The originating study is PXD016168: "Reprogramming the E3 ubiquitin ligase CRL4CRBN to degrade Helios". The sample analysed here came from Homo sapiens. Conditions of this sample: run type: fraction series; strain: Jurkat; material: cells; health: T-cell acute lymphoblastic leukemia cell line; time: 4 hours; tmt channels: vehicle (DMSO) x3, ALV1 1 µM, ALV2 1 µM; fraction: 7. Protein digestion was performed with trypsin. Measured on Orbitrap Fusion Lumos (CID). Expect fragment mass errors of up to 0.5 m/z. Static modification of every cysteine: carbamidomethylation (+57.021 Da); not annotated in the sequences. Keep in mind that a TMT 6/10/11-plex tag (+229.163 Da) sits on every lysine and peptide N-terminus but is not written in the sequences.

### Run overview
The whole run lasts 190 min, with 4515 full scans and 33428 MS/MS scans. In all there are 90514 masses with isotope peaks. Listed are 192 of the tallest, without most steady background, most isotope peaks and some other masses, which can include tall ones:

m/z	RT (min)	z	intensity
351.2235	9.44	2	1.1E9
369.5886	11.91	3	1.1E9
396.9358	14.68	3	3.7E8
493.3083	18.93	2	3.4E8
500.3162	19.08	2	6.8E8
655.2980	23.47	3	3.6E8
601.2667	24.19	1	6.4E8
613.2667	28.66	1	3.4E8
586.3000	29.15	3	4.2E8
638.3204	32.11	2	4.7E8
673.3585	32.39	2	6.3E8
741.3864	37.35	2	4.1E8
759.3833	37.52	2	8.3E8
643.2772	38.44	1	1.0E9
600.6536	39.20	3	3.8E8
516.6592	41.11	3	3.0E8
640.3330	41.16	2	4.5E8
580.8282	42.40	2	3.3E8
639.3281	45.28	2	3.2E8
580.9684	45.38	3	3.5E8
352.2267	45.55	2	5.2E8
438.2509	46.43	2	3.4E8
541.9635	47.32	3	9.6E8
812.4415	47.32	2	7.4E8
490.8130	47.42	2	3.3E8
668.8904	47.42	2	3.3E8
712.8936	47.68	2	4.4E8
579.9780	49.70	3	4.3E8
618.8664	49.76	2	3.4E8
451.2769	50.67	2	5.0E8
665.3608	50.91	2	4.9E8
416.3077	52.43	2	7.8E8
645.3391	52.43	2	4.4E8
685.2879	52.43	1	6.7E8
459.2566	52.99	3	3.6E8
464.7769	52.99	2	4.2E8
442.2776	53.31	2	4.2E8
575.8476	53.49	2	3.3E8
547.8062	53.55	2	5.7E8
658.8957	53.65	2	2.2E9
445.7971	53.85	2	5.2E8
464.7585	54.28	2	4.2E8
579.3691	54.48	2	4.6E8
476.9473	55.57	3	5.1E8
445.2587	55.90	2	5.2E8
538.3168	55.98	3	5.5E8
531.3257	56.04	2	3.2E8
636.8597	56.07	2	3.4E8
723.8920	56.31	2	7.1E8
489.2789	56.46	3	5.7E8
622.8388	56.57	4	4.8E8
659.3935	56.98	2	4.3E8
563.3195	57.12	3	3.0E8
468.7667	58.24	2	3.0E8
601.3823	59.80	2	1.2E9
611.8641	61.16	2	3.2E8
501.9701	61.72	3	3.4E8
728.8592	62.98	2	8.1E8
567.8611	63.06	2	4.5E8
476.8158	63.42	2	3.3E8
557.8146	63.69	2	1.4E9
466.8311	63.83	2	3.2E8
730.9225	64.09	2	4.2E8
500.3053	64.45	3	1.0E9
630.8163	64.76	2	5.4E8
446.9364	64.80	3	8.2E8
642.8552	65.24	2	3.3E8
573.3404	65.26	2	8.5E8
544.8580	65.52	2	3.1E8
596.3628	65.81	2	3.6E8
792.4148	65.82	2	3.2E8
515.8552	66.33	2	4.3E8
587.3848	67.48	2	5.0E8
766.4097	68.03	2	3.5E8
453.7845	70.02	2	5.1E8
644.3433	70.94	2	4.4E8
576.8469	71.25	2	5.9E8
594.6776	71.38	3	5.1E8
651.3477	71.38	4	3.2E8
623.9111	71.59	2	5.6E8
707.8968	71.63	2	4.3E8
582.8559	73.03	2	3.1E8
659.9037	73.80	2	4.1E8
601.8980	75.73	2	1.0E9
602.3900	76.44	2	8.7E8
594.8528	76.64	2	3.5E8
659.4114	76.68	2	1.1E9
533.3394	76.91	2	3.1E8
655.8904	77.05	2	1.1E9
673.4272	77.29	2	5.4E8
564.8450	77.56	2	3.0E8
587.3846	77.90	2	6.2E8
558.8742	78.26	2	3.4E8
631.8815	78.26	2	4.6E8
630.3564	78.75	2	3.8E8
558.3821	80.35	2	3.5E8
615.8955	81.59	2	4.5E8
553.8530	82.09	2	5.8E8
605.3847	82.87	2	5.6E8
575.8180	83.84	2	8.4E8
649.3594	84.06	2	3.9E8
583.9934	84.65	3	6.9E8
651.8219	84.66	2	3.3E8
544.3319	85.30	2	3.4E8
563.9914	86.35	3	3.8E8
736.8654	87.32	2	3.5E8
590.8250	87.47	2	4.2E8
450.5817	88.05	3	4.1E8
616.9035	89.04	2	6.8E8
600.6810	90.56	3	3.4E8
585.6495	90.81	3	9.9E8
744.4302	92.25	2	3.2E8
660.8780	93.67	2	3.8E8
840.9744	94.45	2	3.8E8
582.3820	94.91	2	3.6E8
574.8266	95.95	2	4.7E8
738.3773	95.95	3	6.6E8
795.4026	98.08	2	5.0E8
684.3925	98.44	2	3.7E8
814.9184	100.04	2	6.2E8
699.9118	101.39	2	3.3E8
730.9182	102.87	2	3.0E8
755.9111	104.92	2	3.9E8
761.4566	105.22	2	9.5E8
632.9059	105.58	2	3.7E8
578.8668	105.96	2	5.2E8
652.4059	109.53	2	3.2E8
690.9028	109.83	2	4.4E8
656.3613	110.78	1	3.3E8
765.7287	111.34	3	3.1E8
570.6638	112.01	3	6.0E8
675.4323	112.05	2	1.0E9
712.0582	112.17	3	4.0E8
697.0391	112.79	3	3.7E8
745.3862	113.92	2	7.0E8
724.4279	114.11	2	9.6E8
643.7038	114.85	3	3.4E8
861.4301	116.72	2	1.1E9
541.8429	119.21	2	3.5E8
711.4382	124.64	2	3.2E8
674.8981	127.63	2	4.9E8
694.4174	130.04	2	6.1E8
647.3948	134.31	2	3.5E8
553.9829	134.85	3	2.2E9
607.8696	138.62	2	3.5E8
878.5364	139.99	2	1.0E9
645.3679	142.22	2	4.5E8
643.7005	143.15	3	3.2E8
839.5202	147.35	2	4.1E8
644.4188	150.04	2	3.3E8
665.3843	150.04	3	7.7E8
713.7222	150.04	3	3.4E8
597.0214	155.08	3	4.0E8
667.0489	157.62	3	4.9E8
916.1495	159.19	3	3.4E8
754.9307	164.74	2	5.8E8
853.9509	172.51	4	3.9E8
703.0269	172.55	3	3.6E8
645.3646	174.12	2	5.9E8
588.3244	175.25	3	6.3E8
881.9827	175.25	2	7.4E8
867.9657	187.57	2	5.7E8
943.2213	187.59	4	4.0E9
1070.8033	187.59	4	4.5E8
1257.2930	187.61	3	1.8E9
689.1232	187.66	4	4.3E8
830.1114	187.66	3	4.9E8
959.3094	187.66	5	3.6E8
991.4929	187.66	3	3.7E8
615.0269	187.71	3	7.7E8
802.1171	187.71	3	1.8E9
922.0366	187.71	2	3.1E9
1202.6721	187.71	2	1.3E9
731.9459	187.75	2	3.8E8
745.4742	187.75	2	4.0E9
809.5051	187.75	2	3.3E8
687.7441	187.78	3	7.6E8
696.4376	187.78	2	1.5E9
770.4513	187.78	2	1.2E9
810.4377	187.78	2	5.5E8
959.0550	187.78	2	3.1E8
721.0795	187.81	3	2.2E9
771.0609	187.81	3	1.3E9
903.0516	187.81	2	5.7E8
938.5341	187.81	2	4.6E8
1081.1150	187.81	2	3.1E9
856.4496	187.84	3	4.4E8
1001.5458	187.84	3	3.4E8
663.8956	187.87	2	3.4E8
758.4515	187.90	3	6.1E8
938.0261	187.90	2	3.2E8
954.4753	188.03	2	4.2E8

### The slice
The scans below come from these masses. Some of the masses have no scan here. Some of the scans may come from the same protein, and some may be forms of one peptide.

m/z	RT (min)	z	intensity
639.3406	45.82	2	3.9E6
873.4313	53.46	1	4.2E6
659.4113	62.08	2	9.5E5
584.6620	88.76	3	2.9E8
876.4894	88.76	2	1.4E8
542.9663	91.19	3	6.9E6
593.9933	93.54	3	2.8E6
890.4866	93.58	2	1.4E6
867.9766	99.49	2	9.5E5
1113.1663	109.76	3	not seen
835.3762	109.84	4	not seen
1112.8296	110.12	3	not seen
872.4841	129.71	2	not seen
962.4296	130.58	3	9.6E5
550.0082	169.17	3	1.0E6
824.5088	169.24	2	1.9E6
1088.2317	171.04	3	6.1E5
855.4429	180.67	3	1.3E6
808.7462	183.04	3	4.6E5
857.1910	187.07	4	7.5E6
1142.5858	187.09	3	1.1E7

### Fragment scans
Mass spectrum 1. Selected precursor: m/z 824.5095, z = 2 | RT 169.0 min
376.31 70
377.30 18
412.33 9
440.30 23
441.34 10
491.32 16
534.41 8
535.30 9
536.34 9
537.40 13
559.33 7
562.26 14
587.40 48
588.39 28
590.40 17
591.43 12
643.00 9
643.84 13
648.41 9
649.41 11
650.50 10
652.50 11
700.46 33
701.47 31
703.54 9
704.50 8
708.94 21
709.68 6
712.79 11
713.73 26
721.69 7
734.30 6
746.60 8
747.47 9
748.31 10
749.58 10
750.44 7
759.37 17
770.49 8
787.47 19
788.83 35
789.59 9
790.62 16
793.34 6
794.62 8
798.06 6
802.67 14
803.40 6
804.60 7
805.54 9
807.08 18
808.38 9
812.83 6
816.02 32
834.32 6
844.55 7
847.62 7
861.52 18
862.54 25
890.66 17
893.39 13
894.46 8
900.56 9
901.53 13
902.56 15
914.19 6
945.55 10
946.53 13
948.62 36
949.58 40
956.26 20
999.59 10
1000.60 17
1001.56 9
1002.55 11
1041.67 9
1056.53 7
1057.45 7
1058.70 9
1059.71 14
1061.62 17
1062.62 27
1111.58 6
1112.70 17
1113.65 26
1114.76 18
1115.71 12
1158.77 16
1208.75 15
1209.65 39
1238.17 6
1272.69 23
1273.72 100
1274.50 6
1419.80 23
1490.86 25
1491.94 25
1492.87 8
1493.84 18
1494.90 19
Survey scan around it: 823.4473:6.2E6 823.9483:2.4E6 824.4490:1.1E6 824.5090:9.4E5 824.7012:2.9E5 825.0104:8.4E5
Sequences that fit:
- PIFISGTIVDK | very high
Peak labels: y1 376.31; y2 491.32; y3 590.40; y4 703.54; y5 804.60; y6 861.52; y7 948.62; y8 1061.62; y9 1208.75; b2 440.30; b3 587.40; b4 700.46; b5 787.47; b6 844.55; b7 945.55; b8 1058.70; b10 1272.69; a2 412.33; a3 559.33; y1 M+1 377.30

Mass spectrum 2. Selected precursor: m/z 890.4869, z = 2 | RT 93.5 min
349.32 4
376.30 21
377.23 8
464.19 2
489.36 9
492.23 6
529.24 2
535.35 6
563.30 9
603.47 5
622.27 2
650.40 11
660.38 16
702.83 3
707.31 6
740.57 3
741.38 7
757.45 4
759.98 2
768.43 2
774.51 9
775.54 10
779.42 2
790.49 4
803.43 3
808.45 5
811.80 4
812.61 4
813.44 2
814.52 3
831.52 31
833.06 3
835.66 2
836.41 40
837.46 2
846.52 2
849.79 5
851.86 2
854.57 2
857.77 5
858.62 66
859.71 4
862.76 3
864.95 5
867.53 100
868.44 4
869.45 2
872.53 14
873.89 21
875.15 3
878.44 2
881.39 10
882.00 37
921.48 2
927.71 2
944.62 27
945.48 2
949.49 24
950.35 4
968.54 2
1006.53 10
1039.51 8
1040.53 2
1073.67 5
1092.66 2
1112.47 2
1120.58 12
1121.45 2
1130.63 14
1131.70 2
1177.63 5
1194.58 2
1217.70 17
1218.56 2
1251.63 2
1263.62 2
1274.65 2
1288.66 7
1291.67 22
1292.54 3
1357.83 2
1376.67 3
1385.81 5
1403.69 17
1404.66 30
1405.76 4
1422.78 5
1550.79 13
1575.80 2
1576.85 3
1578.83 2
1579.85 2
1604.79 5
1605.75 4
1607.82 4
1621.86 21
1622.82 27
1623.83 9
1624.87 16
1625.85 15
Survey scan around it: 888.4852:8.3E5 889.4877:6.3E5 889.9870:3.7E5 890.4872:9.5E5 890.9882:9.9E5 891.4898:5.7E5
Sequences that fit:
- FS[Formyl]ASGELGNGNIK | high
Peak labels: y1 376.30; y2 489.36; y3 603.47; y4 660.38; y5 774.51; y6 831.52; y7 944.62; y8 1073.67; y9 1130.63; y10 1217.70; y11 1288.66; y12 1403.69; b1 377.23; b2 492.23; b3 563.30; b4 650.40; b5 707.31; b6 836.41; b7 949.49; b8 1006.53; b9 1120.58; b10 1177.63; b11 1291.67; b12 1404.66; y5-NH3 757.45; y6-NH3 814.52; y12-H2O 1385.81; b11-NH3 1274.65; a1 349.32; a3 535.35; a4 622.27; a6 808.45; a9 1092.66; parent-H2O²⁺ 881.39; b6 M+1 837.46; y7 M+1 945.48; b7 M+1 950.35; b9 M+1 1121.45; y9 M+1 1131.70; y10 M+1 1218.56; b11 M+1 1292.54; b12 M+1 1405.76

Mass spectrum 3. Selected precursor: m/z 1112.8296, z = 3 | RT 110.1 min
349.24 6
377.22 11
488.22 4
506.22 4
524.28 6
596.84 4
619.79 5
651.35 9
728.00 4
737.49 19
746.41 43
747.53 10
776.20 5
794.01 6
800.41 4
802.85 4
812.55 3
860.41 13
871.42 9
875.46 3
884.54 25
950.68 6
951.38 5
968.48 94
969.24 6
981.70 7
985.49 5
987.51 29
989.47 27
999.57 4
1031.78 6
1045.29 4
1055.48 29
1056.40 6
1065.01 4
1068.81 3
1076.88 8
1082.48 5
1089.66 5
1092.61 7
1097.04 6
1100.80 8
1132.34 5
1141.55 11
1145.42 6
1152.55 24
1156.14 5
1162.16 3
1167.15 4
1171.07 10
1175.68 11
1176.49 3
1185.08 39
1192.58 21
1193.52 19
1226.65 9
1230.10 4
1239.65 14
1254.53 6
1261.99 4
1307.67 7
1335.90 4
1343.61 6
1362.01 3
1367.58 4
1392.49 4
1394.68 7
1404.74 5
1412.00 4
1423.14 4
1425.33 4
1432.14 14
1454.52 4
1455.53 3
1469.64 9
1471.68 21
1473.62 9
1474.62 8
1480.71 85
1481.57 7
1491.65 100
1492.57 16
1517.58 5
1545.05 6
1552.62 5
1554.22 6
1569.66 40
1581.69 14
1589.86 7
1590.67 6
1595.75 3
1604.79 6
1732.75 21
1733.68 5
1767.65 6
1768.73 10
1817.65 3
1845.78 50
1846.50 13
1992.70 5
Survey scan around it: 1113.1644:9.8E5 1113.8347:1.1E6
Sequences that fit:
- FPPCEEYSQSDYLPSDHSPGYYAGGQR | very high
Peak labels: y5 488.22; y6 651.35; y8 871.42; y9 968.48; y10 1055.48; y11 1192.58; y11²⁺ 596.84; y12 1307.67; y13 1394.68; y14 1491.65; y14²⁺ 746.41; y15 1604.79; y15²⁺ 802.85; y16²⁺ 884.54; y18²⁺ 985.49; y25²⁺ 1432.14; y26²⁺ 1480.71; y26³⁺ 987.51; b1 377.22; b5 860.41; b6 989.47; b7 1152.55; b8 1239.65; b9 1367.58; b10 1454.52; b11 1569.66; b12 1732.75; b13 1845.78; b17²⁺ 1141.55; b18²⁺ 1185.08; b20²⁺ 1261.99; b21²⁺ 1343.61; b22²⁺ 1425.33; b25²⁺ 1517.58; b26²⁺ 1581.69; y14-H2O 1473.62; y14-H2O²⁺ 737.49; y16-H2O²⁺ 875.46; y25-H2O²⁺ 1423.14; y26-H2O²⁺ 1471.68; b11-NH3 1552.62; a1 349.24; y10 M+1 1056.40; y11 M+1 1193.52; b10 M+1 1455.53; y14-H2O M+1 1474.62; y14 M+1 1492.57; b12 M+1 1733.68

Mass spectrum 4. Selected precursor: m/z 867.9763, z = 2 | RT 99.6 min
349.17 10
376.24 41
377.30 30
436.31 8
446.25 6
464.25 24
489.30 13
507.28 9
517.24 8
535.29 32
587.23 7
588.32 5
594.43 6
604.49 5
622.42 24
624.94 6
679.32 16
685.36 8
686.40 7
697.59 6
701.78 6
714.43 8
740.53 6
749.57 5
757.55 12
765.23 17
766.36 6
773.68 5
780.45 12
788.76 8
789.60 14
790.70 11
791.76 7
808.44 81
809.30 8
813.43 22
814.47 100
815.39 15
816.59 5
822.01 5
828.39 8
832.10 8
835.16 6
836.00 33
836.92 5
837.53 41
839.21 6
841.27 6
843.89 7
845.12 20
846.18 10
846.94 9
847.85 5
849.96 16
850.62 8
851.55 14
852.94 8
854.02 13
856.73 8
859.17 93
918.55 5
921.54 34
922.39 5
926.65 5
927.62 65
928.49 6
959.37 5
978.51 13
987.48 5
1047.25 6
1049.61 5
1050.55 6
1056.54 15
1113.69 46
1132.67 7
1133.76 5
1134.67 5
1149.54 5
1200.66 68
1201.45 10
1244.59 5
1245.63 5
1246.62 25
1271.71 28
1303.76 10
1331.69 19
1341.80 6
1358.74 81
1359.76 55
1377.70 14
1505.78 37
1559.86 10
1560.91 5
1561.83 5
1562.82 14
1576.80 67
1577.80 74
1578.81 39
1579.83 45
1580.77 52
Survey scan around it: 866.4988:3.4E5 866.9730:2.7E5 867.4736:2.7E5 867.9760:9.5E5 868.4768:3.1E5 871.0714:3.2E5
Relative to scan 2, this peptide measures about 45.02 Da lighter. Shared peaks include that scan's y1 and y2. Moved by the same mass: that scan's b11 to 1246.62, y12 to 1358.74.
Sequences that fit:
- FSASGELGNGN[Ammonia-loss]IK | low
- FSASGELGN[Ammonia-loss]GNIK | very low
Localization is not certain.
Peak labels (best match): y1 376.24; y2 489.30; y5 757.55; y6 814.47; y7 927.62; y8 1056.54; y9 1113.69; y10 1200.66; y11 1271.71; y12 1358.74; b2 464.25; b3 535.29; b4 622.42; b5 679.32; b6 808.44; b7 921.54; b8 978.51; b10 1149.54; b11 1246.62; y5-NH3 740.53; b2-H2O 446.25; b3-H2O 517.24; b4-H2O 604.49; b10-NH3 1132.67; a1 349.17; a2 436.31; a3 507.28; a4 594.43; a6 780.45; a12 1331.69; parent-H2O²⁺ 859.17; b6 M+1 809.30; y6 M+1 815.39; b7 M+1 922.39; y7 M+1 928.49; b10-NH3 M+1 1133.76

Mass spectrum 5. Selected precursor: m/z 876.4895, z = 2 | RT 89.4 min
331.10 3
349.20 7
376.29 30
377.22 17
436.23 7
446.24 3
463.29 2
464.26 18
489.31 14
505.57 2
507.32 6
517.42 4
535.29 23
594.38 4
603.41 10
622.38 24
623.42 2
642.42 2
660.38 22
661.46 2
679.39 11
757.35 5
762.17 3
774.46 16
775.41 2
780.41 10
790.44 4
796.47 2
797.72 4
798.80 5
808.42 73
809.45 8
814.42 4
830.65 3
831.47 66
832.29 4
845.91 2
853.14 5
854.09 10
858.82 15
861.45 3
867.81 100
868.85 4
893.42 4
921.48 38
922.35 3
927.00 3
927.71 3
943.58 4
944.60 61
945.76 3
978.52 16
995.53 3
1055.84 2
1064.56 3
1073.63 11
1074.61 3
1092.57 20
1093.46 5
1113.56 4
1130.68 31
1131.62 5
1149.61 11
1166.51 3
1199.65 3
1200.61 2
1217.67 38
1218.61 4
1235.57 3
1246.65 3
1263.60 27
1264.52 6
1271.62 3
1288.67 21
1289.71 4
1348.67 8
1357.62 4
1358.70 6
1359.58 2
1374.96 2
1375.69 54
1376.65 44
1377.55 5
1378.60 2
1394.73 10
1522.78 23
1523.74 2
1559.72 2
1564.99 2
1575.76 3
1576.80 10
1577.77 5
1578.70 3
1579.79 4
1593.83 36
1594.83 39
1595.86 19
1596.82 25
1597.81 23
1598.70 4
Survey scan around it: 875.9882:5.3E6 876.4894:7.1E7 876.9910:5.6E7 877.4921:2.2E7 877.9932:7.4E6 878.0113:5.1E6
Relative to scan 2, the neutral mass is about 27.99 Da lighter. Shared peaks include scan 2's y4, y5, y6, y7, y8, y9, y10 and y11. Moved by the same mass: scan 2's b2 to 464.26, b3 to 535.29, b4 to 622.38, b5 to 679.39, b6 to 808.42.
Sequences that fit:
- FSASGELGNGNIK | very high
Peak labels: y1 376.29; y2 489.31; y3 603.41; y4 660.38; y5 774.46; y6 831.47; y7 944.60; y8 1073.63; y9 1130.68; y10 1217.67; y11 1288.67; y12 1375.69; b1 377.22; b2 464.26; b3 535.29; b4 622.38; b5 679.39; b6 808.42; b7 921.48; b8 978.52; b9 1092.57; b10 1149.61; b11 1263.60; y4-H2O 642.42; y5-NH3 757.35; y6-NH3 814.42; y9-NH3 1113.56; y10-H2O 1199.65; y11-NH3 1271.62; y12-H2O 1357.62; b2-H2O 446.24; b3-H2O 517.42; b6-H2O 790.44; b11-NH3 1246.65; a1 349.20; a2 436.23; a3 507.32; a4 594.38; a6 780.41; a9 1064.56; a11 1235.57; a12 1348.67; parent-H2O²⁺ 867.81; b4 M+1 623.42; y5 M+1 775.41; b6 M+1 809.45; y6 M+1 832.29; b7 M+1 922.35; y7 M+1 945.76; b9 M+1 1093.46; y10 M+1 1218.61; b11 M+1 1264.52; y11 M+1 1289.71

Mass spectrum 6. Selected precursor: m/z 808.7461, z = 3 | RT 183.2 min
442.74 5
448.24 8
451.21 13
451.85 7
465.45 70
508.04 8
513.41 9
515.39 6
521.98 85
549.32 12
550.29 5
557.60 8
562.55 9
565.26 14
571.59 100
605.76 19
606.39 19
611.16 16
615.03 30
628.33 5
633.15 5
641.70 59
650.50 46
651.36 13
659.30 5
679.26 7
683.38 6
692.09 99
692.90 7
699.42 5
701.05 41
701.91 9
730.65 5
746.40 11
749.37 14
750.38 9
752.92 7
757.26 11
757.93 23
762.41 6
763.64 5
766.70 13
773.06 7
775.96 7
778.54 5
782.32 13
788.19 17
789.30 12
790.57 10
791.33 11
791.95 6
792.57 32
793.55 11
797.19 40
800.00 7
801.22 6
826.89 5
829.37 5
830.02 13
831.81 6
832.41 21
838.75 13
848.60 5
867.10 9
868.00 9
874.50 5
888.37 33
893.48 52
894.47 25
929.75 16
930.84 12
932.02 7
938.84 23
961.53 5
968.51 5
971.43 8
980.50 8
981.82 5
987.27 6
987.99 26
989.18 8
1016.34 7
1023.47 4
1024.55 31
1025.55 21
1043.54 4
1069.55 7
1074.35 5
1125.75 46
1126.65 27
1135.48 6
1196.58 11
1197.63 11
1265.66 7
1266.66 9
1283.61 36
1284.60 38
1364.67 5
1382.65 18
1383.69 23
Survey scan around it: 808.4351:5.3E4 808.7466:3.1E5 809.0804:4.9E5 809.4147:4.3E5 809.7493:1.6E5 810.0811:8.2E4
Sequences that fit:
- YGDLNHLVSATMSGVTTCLR | very high
Peak labels: y3 448.24; y4 549.32; y6 749.37; y8 893.48; y9 1024.55; y11 1196.58; y12 1283.61; y13 1382.65; y13²⁺ 692.09; y18²⁺ 987.99; b3 565.26; b5 792.57; b6²⁺ 465.45; b7²⁺ 521.98; b8²⁺ 571.59; b9²⁺ 615.03; b11²⁺ 701.05; b12²⁺ 766.70; b14²⁺ 838.75; b15²⁺ 888.37; b16²⁺ 938.84; y5 or b10²⁺ 650.50; b6 or b16-H2O²⁺ 929.75; b19²⁺ or y10 1125.75; y4 M+1 550.29; y6 M+1 750.38; b5 M+1 793.55; y8 M+1 894.47; y9 M+1 1025.55

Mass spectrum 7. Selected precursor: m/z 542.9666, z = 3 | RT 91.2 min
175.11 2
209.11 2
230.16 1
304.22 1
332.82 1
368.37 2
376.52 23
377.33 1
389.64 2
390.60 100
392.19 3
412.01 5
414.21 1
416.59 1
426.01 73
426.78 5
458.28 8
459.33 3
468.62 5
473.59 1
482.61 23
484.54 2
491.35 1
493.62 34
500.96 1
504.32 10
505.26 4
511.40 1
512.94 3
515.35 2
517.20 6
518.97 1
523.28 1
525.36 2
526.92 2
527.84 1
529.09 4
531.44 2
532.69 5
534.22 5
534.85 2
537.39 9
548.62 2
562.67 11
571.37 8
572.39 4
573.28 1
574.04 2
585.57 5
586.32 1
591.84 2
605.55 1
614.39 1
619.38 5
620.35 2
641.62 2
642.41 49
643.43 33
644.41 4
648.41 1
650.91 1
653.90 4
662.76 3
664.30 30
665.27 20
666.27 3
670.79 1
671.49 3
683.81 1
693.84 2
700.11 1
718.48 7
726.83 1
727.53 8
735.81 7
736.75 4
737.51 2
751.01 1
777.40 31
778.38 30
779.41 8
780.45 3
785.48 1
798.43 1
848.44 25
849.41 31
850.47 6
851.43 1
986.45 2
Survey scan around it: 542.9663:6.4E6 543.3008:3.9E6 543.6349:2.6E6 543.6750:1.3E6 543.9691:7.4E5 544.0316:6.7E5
Sequences that fit:
- VEIAHALCLSER | very high
Peak labels: y1 175.11; y4 504.32; y5 664.30; y6 777.40; y7 848.44; y8²⁺ 493.62; b2 458.28; b3 571.37; b4 642.41; b6²⁺ 426.01; b7²⁺ 482.61; b8²⁺ 562.67; y10³⁺ or b5²⁺ 390.60; parent-H2O³⁺ 537.39; b2 M+1 459.33; y4 M+1 505.26

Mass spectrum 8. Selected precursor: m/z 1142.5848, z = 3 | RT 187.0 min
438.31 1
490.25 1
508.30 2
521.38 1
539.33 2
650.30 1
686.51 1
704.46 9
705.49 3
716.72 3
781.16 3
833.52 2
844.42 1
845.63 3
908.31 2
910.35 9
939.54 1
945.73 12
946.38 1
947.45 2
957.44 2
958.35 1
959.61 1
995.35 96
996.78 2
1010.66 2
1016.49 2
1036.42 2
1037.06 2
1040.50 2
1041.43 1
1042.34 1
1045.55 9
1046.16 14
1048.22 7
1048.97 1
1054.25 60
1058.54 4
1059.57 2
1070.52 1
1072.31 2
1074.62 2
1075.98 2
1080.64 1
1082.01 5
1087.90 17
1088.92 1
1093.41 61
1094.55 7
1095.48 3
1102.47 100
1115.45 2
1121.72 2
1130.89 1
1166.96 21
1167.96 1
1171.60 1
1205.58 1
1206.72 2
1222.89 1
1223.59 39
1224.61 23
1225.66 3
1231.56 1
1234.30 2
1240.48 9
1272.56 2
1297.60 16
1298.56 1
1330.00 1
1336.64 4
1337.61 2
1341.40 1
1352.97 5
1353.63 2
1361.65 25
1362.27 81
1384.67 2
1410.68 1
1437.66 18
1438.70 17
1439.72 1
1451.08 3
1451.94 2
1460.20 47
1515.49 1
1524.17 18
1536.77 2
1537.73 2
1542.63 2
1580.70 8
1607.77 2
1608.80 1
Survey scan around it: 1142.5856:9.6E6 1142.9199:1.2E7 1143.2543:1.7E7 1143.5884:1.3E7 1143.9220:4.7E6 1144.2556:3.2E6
Sequences that fit:
- LSQTSNVDKEEEAVTIEM[Oxidation]NEPVQLTF | very high
Peak labels: y6 704.46; y8 947.45; y10 1223.59; y11 1336.64; y12 1437.66; y13 1536.77; b9²⁺ 716.72; b10²⁺ 781.16; b11²⁺ 845.63; b12²⁺ 910.35; b13²⁺ 945.73; b14²⁺ 995.35; b15²⁺ 1045.55; b16²⁺ 1102.47; b17²⁺ 1166.96; b18²⁺ 1240.48; b19²⁺ 1297.60; b20²⁺ 1361.65; b22²⁺ 1460.20; b23²⁺ 1524.17; b24²⁺ 1580.70; b16-H2O²⁺ 1093.41; y6 M+1 705.49; y10 M+1 1224.61; y11 M+1 1337.61; y12 M+1 1438.70; y13 M+1 1537.73

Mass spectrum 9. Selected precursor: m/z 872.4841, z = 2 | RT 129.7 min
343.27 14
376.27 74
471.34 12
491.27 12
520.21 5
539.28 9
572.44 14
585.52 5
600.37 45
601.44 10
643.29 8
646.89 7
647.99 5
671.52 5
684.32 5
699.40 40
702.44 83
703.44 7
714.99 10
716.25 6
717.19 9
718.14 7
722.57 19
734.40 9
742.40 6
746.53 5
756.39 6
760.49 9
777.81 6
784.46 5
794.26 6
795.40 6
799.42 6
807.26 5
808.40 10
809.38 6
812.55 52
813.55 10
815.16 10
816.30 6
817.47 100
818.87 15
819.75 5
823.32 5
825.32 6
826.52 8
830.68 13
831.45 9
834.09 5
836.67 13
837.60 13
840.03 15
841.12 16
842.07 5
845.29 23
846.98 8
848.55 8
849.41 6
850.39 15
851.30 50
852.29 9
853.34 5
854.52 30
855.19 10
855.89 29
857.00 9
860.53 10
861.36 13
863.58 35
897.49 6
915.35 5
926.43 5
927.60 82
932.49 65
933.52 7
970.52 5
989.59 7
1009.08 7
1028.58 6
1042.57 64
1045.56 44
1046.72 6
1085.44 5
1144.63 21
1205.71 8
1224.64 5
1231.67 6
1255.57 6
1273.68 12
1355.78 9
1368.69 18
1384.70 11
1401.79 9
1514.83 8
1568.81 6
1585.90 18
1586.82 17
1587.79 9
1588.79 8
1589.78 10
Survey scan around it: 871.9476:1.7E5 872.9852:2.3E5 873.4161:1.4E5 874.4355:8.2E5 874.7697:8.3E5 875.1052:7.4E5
Sequences that fit:
- LQEVLN[Deamidated]DYYK | very high
Peak labels: y1 376.27; y2 539.28; y3 702.44; y4 817.47; y5 932.49; y6 1045.56; y7 1144.63; y8 1273.68; y9 1401.79; b1 343.27; b2 471.34; b3 600.37; b4 699.40; b5 812.55; b6 927.60; b7 1042.57; b8 1205.71; b9 1368.69; y3-H2O 684.32; y4-H2O 799.42; y5-NH3 915.35; y6-NH3 1028.58; y8-H2O 1255.57; y9-NH3 1384.70; b5-NH3 795.40; a3 572.44; a4 671.52; parent-H2O²⁺ 863.58; b3 M+1 601.44; y3 M+1 703.44; b5 M+1 813.55; y5 M+1 933.52; y6 M+1 1046.72

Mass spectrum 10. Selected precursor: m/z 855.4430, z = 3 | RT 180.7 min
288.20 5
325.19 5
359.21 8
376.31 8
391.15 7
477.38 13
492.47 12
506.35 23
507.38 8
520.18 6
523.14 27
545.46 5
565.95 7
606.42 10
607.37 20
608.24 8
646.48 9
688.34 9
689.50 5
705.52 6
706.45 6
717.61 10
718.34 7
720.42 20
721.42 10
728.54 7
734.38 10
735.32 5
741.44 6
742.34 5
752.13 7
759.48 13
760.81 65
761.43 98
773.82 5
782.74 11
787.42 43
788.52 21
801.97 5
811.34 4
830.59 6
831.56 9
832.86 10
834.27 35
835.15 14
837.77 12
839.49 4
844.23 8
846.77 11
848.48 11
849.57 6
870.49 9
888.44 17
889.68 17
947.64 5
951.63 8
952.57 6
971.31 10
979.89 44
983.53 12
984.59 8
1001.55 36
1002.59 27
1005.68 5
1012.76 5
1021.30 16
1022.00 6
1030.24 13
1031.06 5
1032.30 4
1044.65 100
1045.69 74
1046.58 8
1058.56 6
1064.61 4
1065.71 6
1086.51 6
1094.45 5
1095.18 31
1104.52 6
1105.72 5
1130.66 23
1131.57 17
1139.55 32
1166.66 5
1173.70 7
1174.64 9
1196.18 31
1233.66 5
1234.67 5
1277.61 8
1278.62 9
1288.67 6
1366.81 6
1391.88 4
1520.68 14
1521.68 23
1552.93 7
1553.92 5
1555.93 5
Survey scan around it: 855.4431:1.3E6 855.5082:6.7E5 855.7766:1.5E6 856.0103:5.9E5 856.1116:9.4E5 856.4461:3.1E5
Sequences that fit:
- EEEAVTIEM[Oxidation]NEPVQLTFALR | very high
Peak labels: y2 288.20; y4 506.35; y5 607.37; y6 720.42; y7 848.48; y8 947.64; y9 1044.65; y10 1173.70; y13²⁺ 782.74; y15²⁺ 889.68; b4 688.34; b5 787.42; b6 888.44; b7 1001.55; b8 1130.66; b9 1277.61; b11 1520.68; b11²⁺ 760.81; b15²⁺ 979.89; b18²⁺ 1139.55; y7-NH3 831.56; b6-H2O 870.49; b7-H2O 983.53; b16-H2O²⁺ 1021.30; b16²⁺ or y18-H2O²⁺ 1030.24; y4 M+1 507.38; y5 M+1 608.24; y6 M+1 721.42; b5 M+1 788.52; y7 M+1 849.57; b7-H2O M+1 984.59; b7 M+1 1002.59; y9 M+1 1045.69; b8 M+1 1131.57

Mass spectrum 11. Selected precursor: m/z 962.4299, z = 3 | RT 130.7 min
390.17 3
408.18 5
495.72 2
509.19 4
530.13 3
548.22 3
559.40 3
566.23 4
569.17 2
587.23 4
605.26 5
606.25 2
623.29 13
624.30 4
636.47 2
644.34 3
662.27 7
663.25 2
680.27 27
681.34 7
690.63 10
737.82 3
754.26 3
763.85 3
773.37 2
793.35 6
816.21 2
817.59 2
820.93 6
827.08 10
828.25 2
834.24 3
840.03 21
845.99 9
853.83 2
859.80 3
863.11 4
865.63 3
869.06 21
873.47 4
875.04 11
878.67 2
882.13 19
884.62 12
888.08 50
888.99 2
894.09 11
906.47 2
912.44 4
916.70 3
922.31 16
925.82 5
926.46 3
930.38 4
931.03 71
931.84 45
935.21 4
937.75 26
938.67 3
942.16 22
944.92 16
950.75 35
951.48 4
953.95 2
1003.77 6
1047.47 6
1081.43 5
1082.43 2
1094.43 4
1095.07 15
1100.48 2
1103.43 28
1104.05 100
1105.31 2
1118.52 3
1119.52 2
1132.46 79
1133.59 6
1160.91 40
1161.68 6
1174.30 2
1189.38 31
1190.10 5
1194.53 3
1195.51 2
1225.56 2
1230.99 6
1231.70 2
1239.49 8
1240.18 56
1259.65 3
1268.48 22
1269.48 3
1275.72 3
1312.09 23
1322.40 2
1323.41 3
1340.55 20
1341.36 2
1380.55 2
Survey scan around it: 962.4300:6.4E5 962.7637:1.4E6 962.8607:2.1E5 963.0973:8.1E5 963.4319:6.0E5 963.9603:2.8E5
Sequences that fit:
- EAESCDCLQGFQLTHSLGGGTGSGMG | very high
Peak labels: y5 408.18; y7 566.23; y8 623.29; y9 680.27; y10 793.35; y13 1118.52; y14 1231.70; b3 559.40; b7 1081.43; b8 1194.53; b13²⁺ 884.62; b17²⁺ 1103.43; b18²⁺ 1132.46; b19²⁺ 1160.91; b20²⁺ 1189.38; b21²⁺ 1239.49; b22²⁺ 1268.48; b23²⁺ 1312.09; b24²⁺ 1340.55; y5-H2O 390.17; y7-H2O 548.22; y8-H2O 605.26; y19-H2O²⁺ 894.09; y8-H2O M+1 606.25; y8 M+1 624.30; y9 M+1 681.34; b7 M+1 1082.43; y13 M+1 1119.52; b8 M+1 1195.51

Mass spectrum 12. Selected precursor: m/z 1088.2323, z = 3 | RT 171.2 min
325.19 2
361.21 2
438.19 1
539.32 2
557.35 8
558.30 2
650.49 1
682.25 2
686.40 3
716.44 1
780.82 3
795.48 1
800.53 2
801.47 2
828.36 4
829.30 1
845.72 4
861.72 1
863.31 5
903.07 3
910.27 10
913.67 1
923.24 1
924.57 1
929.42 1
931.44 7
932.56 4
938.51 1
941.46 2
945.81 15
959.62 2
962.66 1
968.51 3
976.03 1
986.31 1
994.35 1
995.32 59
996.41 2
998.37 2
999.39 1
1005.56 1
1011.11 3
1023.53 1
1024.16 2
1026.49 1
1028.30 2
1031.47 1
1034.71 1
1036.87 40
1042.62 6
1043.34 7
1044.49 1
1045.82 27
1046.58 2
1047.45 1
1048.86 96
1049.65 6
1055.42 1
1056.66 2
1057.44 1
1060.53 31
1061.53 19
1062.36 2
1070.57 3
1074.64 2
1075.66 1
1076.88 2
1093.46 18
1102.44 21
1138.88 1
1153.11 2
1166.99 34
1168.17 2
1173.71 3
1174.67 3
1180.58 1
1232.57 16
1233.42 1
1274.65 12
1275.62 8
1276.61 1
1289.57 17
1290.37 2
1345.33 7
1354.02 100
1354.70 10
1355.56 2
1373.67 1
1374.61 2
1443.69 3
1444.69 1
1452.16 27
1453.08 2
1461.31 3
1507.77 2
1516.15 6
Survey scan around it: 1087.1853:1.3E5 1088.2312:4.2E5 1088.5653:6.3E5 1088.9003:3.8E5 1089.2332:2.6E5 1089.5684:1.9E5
Compared with scan 8, the neutral mass is about 163.06 Da lighter. The peaks in common include that scan's b11²⁺, b12²⁺, b13²⁺, b14²⁺, b15²⁺, b16²⁺ and b17²⁺. Moved by the same mass: scan 8's y10 to 1060.53 (y9 here), y11 to 1173.71 (y10 here), y12 to 1274.65 (y11 here).
Sequences that fit:
- LSQTSNVDKEEEAVTIEMNEPVQLT | very high
Peak labels: y5 557.35; y6 686.40; y8 931.44; y9 1060.53; y10 1173.71; y11 1274.65; b7 959.62; b11²⁺ 845.72; b12²⁺ 910.27; b13²⁺ 945.81; b14²⁺ 995.32; b15²⁺ 1045.82; b16²⁺ 1102.44; b17²⁺ 1166.99; b18²⁺ 1232.57; b19²⁺ 1289.57; b20²⁺ 1354.02; y5-H2O 539.32; y9-H2O 1042.62; b7-H2O 941.46; b8-H2O 1056.66; b15-H2O²⁺ 1036.87; b16-H2O²⁺ or b16-NH3²⁺ 1093.46; y8 M+1 932.56; y9 M+1 1061.53; y10 M+1 1174.67; y11 M+1 1275.62

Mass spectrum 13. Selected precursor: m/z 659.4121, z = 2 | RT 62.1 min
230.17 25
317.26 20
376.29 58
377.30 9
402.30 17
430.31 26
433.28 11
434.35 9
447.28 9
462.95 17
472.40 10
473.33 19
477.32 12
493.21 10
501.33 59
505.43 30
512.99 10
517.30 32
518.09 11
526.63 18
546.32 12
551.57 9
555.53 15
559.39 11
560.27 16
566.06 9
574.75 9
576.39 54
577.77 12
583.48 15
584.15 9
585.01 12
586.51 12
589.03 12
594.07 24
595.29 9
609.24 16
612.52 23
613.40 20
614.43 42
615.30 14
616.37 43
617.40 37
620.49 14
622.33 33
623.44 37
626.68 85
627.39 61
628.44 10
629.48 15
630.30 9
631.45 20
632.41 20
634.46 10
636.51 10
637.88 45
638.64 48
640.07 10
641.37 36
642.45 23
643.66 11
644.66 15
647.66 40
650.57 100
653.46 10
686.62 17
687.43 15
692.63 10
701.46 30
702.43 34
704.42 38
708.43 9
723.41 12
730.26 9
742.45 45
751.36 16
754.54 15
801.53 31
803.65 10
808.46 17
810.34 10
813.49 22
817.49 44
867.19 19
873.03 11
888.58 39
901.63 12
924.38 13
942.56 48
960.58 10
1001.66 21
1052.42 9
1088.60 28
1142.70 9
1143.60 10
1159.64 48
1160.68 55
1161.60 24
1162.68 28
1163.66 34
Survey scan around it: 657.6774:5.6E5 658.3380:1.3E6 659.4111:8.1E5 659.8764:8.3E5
Sequences that fit:
- SLALQAEK | very high
Peak labels: y1 376.29; y2 505.43; y3 576.39; y4 704.42; y5 817.49; y6 888.58; y7 1001.66; b1 317.26; b2 430.31; b3 501.33; b4 614.43; b5 742.45; b6 813.49; b7 942.56; y3-NH3 559.39; a2 402.30; a3 473.33; parent-H2O²⁺ 650.57; y1 M+1 377.30; b4 M+1 615.30

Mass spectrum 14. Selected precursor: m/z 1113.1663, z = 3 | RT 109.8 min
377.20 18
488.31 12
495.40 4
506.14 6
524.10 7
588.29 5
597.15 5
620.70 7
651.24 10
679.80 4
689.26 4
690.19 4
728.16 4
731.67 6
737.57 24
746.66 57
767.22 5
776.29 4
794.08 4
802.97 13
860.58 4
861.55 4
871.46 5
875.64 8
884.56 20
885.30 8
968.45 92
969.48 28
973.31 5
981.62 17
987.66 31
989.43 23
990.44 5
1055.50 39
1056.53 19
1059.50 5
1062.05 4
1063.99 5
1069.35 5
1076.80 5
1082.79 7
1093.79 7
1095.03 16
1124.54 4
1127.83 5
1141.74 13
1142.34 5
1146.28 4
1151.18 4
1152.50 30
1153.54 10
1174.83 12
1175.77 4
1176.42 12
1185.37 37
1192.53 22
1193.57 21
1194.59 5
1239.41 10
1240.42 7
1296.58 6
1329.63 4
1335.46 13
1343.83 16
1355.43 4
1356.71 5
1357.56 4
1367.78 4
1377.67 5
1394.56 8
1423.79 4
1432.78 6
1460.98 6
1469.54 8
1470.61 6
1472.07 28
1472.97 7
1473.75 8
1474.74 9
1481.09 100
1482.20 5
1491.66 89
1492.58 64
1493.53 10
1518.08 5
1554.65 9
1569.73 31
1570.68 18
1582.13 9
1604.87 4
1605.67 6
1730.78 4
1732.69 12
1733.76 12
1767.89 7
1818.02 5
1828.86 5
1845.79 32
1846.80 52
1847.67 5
Sequences that fit:
- FPPCEEYSQSDYLPSDHSPGYYAGGQR as its M+1 isotope | high
- FPPCEEYSQ[Deamidated]SDYLPSDHSPGYYAGGQR | very low
The 1 Da shift has two readings: isotope or deamidation.
Peak labels (best match): y5 488.31; y6 651.24; y8 871.46; y9 968.45; y10 1055.50; y11 1192.53; y13 1394.56; y14 1491.66; y14²⁺ 746.66; y15 1604.87; y15²⁺ 802.97; y16 1767.89; y16²⁺ 884.56; y21²⁺ 1174.83; y26²⁺ 1481.09; y26³⁺ 987.66; b1 377.20; b6 989.43; b7 1152.50; b11 1569.73; b12 1732.69; b13 1845.79; b17²⁺ 1141.74; b18²⁺ 1185.37; b21²⁺ 1343.83; b26²⁺ 1582.13; b16-H2O²⁺ 1063.99; a7 1124.54; b18-H2O²⁺ or b18-NH3²⁺ 1176.42; b8 or y22²⁺ 1239.41; y26-NH3²⁺ or y26-H2O²⁺ 1472.07; y9 M+1 969.48; b6 M+1 990.44; y10 M+1 1056.53; b7 M+1 1153.54; y14 M+1 1492.58; b11 M+1 1570.68; b12 M+1 1733.76

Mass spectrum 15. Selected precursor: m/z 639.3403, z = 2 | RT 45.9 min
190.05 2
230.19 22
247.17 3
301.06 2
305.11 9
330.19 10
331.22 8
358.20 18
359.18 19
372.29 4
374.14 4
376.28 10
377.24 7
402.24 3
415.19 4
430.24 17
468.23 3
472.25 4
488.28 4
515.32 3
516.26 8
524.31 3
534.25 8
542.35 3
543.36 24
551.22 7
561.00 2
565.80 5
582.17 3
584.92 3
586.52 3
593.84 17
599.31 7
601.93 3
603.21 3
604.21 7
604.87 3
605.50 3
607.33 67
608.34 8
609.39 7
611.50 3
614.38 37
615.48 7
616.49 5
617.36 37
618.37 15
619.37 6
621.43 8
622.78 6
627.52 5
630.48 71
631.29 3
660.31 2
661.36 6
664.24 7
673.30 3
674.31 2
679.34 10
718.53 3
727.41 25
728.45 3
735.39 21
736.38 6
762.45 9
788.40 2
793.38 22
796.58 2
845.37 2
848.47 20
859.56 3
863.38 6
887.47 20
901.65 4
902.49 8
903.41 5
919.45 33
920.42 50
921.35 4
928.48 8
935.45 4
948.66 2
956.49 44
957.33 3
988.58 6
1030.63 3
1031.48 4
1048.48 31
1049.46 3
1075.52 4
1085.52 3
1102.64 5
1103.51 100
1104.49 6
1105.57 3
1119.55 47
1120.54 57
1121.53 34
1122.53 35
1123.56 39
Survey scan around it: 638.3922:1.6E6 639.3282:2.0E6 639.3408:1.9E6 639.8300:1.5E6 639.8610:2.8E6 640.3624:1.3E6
Sequences that fit:
- EALALCTDR | very high
Peak labels: y4 551.22; y5 664.24; y6 735.39; y7 848.47; y8 919.45; b1 359.18; b2 430.24; b3 543.36; b4 614.38; b5 727.41; b6 887.47; b7 988.58; b8 1103.51; y3-NH3 374.14; y8-NH3 902.49; b8-H2O 1085.52; a2 402.24; a3 515.32; a8 1075.52; parent-H2O²⁺ 630.48; b4 M+1 615.48; b5 M+1 728.45; y6 M+1 736.38; y8-NH3 M+1 903.41; b8 M+1 1104.49

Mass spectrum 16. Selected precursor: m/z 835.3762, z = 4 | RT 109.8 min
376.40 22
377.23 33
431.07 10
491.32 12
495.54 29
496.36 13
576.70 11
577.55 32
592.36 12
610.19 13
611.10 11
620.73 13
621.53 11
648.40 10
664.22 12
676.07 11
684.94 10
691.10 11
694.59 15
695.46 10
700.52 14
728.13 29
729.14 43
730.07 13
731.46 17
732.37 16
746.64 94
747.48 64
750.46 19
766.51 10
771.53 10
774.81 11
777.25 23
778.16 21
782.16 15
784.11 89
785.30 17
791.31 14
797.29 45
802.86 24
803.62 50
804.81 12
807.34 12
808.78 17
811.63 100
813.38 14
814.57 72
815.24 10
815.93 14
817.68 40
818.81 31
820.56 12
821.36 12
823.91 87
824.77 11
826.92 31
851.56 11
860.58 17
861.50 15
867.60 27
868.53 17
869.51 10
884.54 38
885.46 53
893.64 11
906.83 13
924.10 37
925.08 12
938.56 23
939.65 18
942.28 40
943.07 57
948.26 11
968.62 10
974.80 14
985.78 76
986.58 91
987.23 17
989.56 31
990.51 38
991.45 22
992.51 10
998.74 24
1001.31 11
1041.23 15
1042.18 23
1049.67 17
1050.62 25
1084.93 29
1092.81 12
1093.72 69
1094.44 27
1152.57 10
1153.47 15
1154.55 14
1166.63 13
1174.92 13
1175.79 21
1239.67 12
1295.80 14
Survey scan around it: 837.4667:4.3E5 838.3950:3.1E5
Sequences that fit:
- FPPCEEYSQSDYLPSDHSPGYYAGGQR as its M+2 isotope | very high
Peak labels: y7 814.57; y9 968.62; y14²⁺ 746.64; y15²⁺ 802.86; y16²⁺ 884.54; y17²⁺ 942.28; y18²⁺ 985.78; y19²⁺ 1049.67; y20³⁺ 729.14; y21²⁺ 1174.92; b1 377.23; b4 731.46; b5 860.58; b6 989.56; b7 1152.57; b8 1239.67

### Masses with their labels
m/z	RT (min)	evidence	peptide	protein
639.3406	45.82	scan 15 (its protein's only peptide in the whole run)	EALALCTDR	DDHD2 (rests on one peptide)
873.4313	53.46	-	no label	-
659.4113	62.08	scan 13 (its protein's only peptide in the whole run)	SLALQAEK	TNFAIP8L2 (rests on one peptide)
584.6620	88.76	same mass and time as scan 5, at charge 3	FSASGELGNGNIK	PCNA
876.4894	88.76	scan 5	FSASGELGNGNIK	PCNA
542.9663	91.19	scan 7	VEIAHALCLSER	HOXB4
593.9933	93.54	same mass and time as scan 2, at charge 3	FS[Formyl]ASGELGNGNIK	PCNA
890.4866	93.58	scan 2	FS[Formyl]ASGELGNGNIK	PCNA
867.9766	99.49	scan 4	FSASGELGNGN[Ammonia-loss]IK (uncertain)	PCNA, if the peptide is right
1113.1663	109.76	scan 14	FPPCEEYSQSDYLPSDHSPGYYAGGQR as its M+1 isotope	HOXB4
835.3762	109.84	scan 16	FPPCEEYSQSDYLPSDHSPGYYAGGQR as its M+2 isotope	HOXB4
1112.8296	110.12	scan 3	FPPCEEYSQSDYLPSDHSPGYYAGGQR	HOXB4
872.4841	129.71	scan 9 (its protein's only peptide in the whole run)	LQEVLN[Deamidated]DYYK	LTV1 (rests on one peptide)
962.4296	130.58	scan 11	EAESCDCLQGFQLTHSLGGGTGSGMG	TUBB (or a close relative)
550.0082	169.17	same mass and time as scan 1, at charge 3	PIFISGTIVDK	MTR
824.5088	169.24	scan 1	PIFISGTIVDK	MTR
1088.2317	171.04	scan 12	LSQTSNVDKEEEAVTIEMNEPVQLT	PCNA
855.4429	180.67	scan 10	EEEAVTIEM[Oxidation]NEPVQLTFALR	PCNA
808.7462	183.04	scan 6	YGDLNHLVSATMSGVTTCLR	TUBB (or a close relative)
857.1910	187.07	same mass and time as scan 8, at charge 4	LSQTSNVDKEEEAVTIEM[Oxidation]NEPVQLTF	PCNA
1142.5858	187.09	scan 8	LSQTSNVDKEEEAVTIEM[Oxidation]NEPVQLTF	PCNA

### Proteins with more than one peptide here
- Scans 2, 5, 8, 10 and 12: 4 peptides of Proliferating cell nuclear antigen (PCNA, P12004). These scans cover residues 169-210 of its 261 residues. Scan 4 may belong here too.
- Scans 3, 7, 14 and 16: 2 peptides of Homeobox protein Hox-B4 (HOXB4, P17483). These scans cover residues 17-43 and 193-204 of its 251 residues.
- Scans 6 and 11: 2 peptides of Tubulin beta chain (TUBB, P07437). These scans cover residues 123-148 and 222-241 of its 444 residues. Each could also come from a close relative.